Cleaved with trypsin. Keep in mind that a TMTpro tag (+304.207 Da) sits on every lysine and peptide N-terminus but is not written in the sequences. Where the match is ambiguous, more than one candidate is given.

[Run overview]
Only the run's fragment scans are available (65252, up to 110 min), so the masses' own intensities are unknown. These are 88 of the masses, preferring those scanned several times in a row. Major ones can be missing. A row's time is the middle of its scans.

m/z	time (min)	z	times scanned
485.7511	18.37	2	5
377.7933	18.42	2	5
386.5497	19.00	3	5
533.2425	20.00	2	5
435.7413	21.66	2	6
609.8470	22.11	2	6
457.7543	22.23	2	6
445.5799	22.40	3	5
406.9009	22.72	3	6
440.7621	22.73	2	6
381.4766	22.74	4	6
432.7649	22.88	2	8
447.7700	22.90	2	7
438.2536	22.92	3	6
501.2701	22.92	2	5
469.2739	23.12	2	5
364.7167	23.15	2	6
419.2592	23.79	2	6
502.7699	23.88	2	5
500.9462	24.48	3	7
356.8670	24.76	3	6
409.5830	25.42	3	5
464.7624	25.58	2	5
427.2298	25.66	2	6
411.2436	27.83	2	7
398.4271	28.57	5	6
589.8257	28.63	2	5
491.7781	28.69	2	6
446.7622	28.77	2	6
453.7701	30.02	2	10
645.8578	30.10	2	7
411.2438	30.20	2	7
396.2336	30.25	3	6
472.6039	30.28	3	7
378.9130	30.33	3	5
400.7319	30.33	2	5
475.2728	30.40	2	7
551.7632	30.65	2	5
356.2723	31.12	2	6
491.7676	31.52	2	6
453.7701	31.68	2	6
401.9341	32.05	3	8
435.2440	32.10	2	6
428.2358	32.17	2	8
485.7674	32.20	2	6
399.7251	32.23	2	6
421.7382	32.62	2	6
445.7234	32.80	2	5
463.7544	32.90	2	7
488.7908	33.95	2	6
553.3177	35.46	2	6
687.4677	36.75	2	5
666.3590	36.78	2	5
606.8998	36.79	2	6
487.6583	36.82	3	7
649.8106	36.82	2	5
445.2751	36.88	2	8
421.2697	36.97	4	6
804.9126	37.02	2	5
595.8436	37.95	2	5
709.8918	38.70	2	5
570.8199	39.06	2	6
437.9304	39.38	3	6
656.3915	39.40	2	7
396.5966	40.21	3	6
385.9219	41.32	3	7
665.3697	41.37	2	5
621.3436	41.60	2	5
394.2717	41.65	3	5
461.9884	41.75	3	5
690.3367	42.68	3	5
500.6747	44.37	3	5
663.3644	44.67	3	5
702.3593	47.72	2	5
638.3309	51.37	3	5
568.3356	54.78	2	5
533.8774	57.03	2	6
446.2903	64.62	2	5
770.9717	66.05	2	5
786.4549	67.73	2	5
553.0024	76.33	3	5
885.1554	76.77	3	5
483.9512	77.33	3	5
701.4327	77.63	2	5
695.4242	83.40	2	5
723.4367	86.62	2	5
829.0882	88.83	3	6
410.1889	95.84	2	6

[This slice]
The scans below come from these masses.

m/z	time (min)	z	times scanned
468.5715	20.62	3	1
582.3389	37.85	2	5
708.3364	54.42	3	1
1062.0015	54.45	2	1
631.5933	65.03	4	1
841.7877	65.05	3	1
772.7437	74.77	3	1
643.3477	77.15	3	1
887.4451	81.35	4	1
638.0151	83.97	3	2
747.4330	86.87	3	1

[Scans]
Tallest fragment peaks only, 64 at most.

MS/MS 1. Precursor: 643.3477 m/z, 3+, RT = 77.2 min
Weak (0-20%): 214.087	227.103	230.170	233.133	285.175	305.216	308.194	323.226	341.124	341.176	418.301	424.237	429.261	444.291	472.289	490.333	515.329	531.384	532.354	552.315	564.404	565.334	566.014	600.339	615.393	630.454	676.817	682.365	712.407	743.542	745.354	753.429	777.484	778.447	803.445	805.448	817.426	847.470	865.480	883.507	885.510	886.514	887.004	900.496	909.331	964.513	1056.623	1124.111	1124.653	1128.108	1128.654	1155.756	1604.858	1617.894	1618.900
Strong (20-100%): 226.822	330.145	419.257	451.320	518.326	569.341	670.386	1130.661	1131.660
Hits: {"NVPYSVFM(ox)TPPLSR": 0.99}
Marked peaks:
472.289 y4
569.341 y5
285.175 y5 2+
670.386 y6
817.426 y7
419.257 b1
518.326 b2
778.447 b4
865.480 b5
552.315 y5-NH3
753.429 y7-CH4SO
900.496 y8-CH4SO
847.470 b5-H2O
490.333 a2
305.216 cleaved tag

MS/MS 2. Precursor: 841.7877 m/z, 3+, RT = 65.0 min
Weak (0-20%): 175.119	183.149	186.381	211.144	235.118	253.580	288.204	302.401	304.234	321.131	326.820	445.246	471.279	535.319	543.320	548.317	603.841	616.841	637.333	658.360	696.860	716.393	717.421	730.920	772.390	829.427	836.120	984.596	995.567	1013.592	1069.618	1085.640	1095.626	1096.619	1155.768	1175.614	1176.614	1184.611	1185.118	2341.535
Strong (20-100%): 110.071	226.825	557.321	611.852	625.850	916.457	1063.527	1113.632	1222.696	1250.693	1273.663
Hits: {"RVFAYATHPIFSGNAANNLR": 0.99}
Marked peaks:
175.119 y1
288.204 y2
658.360 y6
829.427 y8
916.457 y9
1063.527 y10
1176.614 y11
1273.663 y12
637.333 y12 2+
471.279 b5 2+
1113.632 b7
557.321 b7 2+
1250.693 b8
625.850 b8 2+
730.920 b10 2+
696.860 y13-H2O 2+
995.567 b6-NH3
1095.626 b7-H2O
1096.619 b7-NH3
548.317 b7-H2O 2+
616.841 b8-H2O 2+
1085.640 a7
1222.696 a8
836.120 p-NH3 3+
183.149 int. PI-CO
211.144 int. PI
235.118 int. HP
445.246 int. PIFS
110.071 imm(H)

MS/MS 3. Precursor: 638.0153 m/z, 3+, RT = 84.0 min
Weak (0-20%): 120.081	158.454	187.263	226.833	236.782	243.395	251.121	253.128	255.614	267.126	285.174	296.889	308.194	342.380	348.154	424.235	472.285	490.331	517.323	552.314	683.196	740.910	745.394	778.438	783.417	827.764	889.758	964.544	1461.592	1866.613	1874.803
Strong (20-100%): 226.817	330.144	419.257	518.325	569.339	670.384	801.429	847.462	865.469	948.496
Compared with scan 1, this peptide measures about 16.00 Da lighter. The peaks in common include scan 1's b1, b2, b4, b5, y4, y5, y5 2+ and y6. Shifted by that mass: that scan's y7 to 801.429.
Hits: {"NVPYSVFMTPPLSR": 0.99}
Marked peaks:
472.285 y4
569.339 y5
285.174 y5 2+
670.384 y6
801.429 y7
948.496 y8
419.257 b1
518.325 b2
778.438 b4
865.469 b5
964.544 b6
552.314 y5-NH3
783.417 y7-H2O
847.462 b5-H2O
490.331 a2
308.194 int. PPL
330.144 int. PYS-H2O
348.154 int. PYS
120.081 imm(F)

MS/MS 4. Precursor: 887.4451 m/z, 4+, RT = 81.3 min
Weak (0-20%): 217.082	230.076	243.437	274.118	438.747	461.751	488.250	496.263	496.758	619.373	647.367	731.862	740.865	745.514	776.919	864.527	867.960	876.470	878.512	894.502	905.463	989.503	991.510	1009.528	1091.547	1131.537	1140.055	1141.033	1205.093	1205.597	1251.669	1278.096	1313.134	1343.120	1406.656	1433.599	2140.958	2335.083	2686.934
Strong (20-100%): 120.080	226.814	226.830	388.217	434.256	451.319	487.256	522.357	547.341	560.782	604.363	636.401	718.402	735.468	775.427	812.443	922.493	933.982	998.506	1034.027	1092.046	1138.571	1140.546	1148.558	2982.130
Hits: {"EIGNGFSELNDAEDQAERFQEQVNAK": 0.99}
Marked peaks:
451.319 y1
522.357 y2
636.401 y3
735.468 y4
776.919 y10 2+
812.443 y11 2+
876.470 y12 2+
933.982 y13 2+
998.506 y14 2+
1034.027 y15 2+
1091.547 y16 2+
1148.558 y17 2+
1205.093 y18 2+
1313.134 y20 2+
434.256 b1
547.341 b2
604.363 b3
718.402 b4
775.427 b5
922.493 b6
1009.528 b7
1138.571 b8
1251.669 b9
1140.546 b18 2+
1278.096 b20 2+
1406.656 b22 2+
619.373 y3-NH3
867.960 y12-NH3 2+
989.503 y14-H2O 2+
1140.055 y17-NH3 2+
905.463 b6-NH3
991.510 b7-H2O
1131.537 b18-H2O 2+
894.502 a6
217.082 int. SE
230.076 int. ND
120.080 imm(F)
1092.046 y16 2+ isotope
1205.597 y18 2+ isotope

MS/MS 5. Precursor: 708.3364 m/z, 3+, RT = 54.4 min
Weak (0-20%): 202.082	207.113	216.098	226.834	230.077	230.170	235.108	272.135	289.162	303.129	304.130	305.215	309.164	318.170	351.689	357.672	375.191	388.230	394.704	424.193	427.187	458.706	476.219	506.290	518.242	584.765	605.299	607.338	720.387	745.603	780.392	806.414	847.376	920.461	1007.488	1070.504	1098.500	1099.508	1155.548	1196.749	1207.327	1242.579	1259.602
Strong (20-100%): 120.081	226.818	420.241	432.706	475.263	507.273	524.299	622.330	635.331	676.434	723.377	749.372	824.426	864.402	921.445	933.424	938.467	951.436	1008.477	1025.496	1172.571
Hits: {"DSQNDSFSNTTFSVNR": 0.99}
Marked peaks:
289.162 y2
388.230 y3
475.263 y4
622.330 y5
723.377 y6
824.426 y7
938.467 y8
1025.496 y9
1172.571 y10
1259.602 y11
420.241 b1
507.273 b2
635.331 b3
749.372 b4
864.402 b5
951.436 b6
1098.500 b7
272.135 y2-NH3
605.299 y5-NH3
806.414 y7-H2O
920.461 y8-H2O
921.445 y8-NH3
1007.488 y9-H2O
1008.477 y9-NH3
1155.548 y10-NH3
1242.579 y11-NH3
847.376 b5-NH3
933.424 b6-H2O
607.338 a3
1070.504 a7
202.082 int. SN
207.113 int. SF-CO
216.098 int. SQ
230.077 int. ND
235.108 int. SF
303.129 int. SNT
120.081 imm(F)
305.215 cleaved tag
1099.508 b7 isotope

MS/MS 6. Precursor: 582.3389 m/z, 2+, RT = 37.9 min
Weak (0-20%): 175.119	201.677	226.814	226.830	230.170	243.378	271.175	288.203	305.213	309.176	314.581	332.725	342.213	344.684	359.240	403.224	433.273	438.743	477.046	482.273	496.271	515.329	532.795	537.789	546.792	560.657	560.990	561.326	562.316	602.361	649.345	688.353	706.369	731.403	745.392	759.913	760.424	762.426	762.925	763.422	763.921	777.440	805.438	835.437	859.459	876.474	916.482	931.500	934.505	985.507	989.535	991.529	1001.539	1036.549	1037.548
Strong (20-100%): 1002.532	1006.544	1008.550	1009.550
Hits: {"QESGVALR": 0.99}
Marked peaks:
175.119 y1
288.203 y2
359.240 y3
515.329 y5
602.361 y6
731.403 y7
433.273 b1
562.316 b2
649.345 b3
706.369 b4
805.438 b5
876.474 b6
271.175 y2-NH3
342.213 y3-NH3
688.353 b4-H2O
777.440 a5
305.213 cleaved tag

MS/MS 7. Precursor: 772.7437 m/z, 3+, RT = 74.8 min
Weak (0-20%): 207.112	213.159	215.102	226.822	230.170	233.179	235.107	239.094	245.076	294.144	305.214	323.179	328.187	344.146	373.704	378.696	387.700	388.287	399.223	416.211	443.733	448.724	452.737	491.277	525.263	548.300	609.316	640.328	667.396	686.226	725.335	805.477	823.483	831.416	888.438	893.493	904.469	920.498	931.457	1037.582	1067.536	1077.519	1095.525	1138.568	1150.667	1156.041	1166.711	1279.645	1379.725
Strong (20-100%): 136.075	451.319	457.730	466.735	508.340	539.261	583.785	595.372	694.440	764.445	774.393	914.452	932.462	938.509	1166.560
Hits: {"GEGPEGTYALVDEVSGK": 0.99}
Marked peaks:
451.319 y1
508.340 y2
595.372 y3
694.440 y4
823.483 y5
938.509 y6
1037.582 y7
1150.667 y8
609.316 y15 3+
491.277 b2
548.300 b3
774.393 b5
831.416 b6
932.462 b7
1095.525 b8
1166.560 b9
1279.645 b10
805.477 y5-H2O
920.498 y6-H2O
904.469 y15-H2O 2+
914.452 b7-H2O
1077.519 b8-H2O
1067.536 a8
1138.568 a9
207.112 int. YA-CO
213.159 int. LV
215.102 int. VD
235.107 int. YA
245.076 int. DE
328.187 int. LVD
344.146 int. VDE
399.223 int. ALVD
136.075 imm(Y)
305.214 cleaved tag

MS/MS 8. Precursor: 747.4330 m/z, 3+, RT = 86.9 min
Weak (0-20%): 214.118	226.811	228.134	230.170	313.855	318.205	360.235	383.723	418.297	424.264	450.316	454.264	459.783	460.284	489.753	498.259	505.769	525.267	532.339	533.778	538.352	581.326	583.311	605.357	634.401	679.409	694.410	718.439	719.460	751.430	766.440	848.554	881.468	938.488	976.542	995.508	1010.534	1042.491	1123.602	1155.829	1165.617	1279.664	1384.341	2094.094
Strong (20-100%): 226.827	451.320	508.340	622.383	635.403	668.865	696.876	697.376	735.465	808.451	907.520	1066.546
Hits: {"INFSN(deam)GGAVNLILNGK": 0.99}
Marked peaks:
451.320 y1
508.340 y2
622.383 y3
735.465 y4
848.554 y5
418.297 b1
532.339 b2
679.409 b3
766.440 b4
881.468 b5
938.488 b6
995.508 b7
1066.546 b8
1165.617 b9
1279.664 b10
605.357 y3-NH3
718.439 y4-NH3
228.134 int. GAV

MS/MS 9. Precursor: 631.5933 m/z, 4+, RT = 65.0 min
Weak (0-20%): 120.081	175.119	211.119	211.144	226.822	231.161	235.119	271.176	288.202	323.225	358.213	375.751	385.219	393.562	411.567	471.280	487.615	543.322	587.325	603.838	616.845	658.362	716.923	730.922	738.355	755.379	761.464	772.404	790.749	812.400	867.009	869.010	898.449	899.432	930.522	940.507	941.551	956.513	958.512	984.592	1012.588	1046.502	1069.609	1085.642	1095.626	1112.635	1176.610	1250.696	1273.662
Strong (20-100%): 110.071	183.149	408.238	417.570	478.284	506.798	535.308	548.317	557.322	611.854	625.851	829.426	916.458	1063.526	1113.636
The same neutral mass as scan 2, at another charge and at about the same time. Recurring here: that scan's y1, y2, y6, y8, y9, y10, y11 and y12.
Hits: {"RVFAYATHPIFSGNAANNLR": 0.99}
Marked peaks:
175.119 y1
288.202 y2
587.325 y5
658.362 y6
772.404 y7
829.426 y8
916.458 y9
1063.526 y10
1176.610 y11
1273.662 y12
231.161 b1 2+
941.551 b5
471.280 b5 2+
1012.588 b6
506.798 b6 2+
1113.636 b7
557.322 b7 2+
1250.696 b8
625.851 b8 2+
417.570 b8 3+
730.922 b10 2+
487.615 b10 3+
271.176 y2-NH3
385.219 y3-NH3
755.379 y7-NH3
812.400 y8-NH3
898.449 y9-H2O
899.432 y9-NH3
1046.502 y10-NH3
761.464 b4-NH3
1095.626 b7-H2O
548.317 b7-H2O 2+
616.845 b8-H2O 2+
984.592 a6
1085.642 a7
183.149 int. PI-CO
211.144 int. PI
235.119 int. HP
358.213 int. PIF
110.071 imm(H)
120.081 imm(F)

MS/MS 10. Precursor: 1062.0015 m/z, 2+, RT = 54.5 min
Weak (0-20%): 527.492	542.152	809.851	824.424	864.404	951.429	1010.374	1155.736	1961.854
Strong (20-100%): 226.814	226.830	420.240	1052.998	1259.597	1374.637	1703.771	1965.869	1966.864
The same neutral mass as scan 5, in a different charge state and at about the same time. Shared peaks include scan 5's b1, b5, b6, y7 and y11.
Hits: {"DSQNDSFSNTTFSVNR": 0.90}
Marked peaks:
824.424 y7
1259.597 y11
1374.637 y12
1703.771 y15
420.240 b1
864.404 b5
951.429 b6
1052.998 p-H2O 2+

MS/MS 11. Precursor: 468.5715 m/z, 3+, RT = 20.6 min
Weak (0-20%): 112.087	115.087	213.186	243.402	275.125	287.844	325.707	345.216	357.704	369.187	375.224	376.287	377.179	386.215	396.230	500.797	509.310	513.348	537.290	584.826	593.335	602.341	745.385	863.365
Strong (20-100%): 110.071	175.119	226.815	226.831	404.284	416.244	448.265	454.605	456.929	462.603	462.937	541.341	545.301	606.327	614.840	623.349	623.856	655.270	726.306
Hits: {"VHHAYDSDR": 0.99}
Marked peaks:
175.119 y1
377.179 y3
655.270 y5
726.306 y6
863.365 y7
404.284 b1
541.341 b2
375.224 b4 2+
376.287 a1
513.348 a2
110.071 imm(H)
112.087 imm(R-NH3)

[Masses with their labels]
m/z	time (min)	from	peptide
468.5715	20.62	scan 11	VHHAYDSDR
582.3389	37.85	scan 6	QESGVALR
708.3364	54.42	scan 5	DSQNDSFSNTTFSVNR
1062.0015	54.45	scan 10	DSQNDSFSNTTFSVNR
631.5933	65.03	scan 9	RVFAYATHPIFSGNAANNLR
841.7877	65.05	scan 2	RVFAYATHPIFSGNAANNLR
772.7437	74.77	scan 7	GEGPEGTYALVDEVSGK
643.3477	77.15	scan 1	NVPYSVFM(ox)TPPLSR
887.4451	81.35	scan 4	EIGNGFSELNDAEDQAERFQEQVNAK
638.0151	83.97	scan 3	NVPYSVFMTPPLSR
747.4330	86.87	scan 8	INFSN(deam)GGAVNLILNGK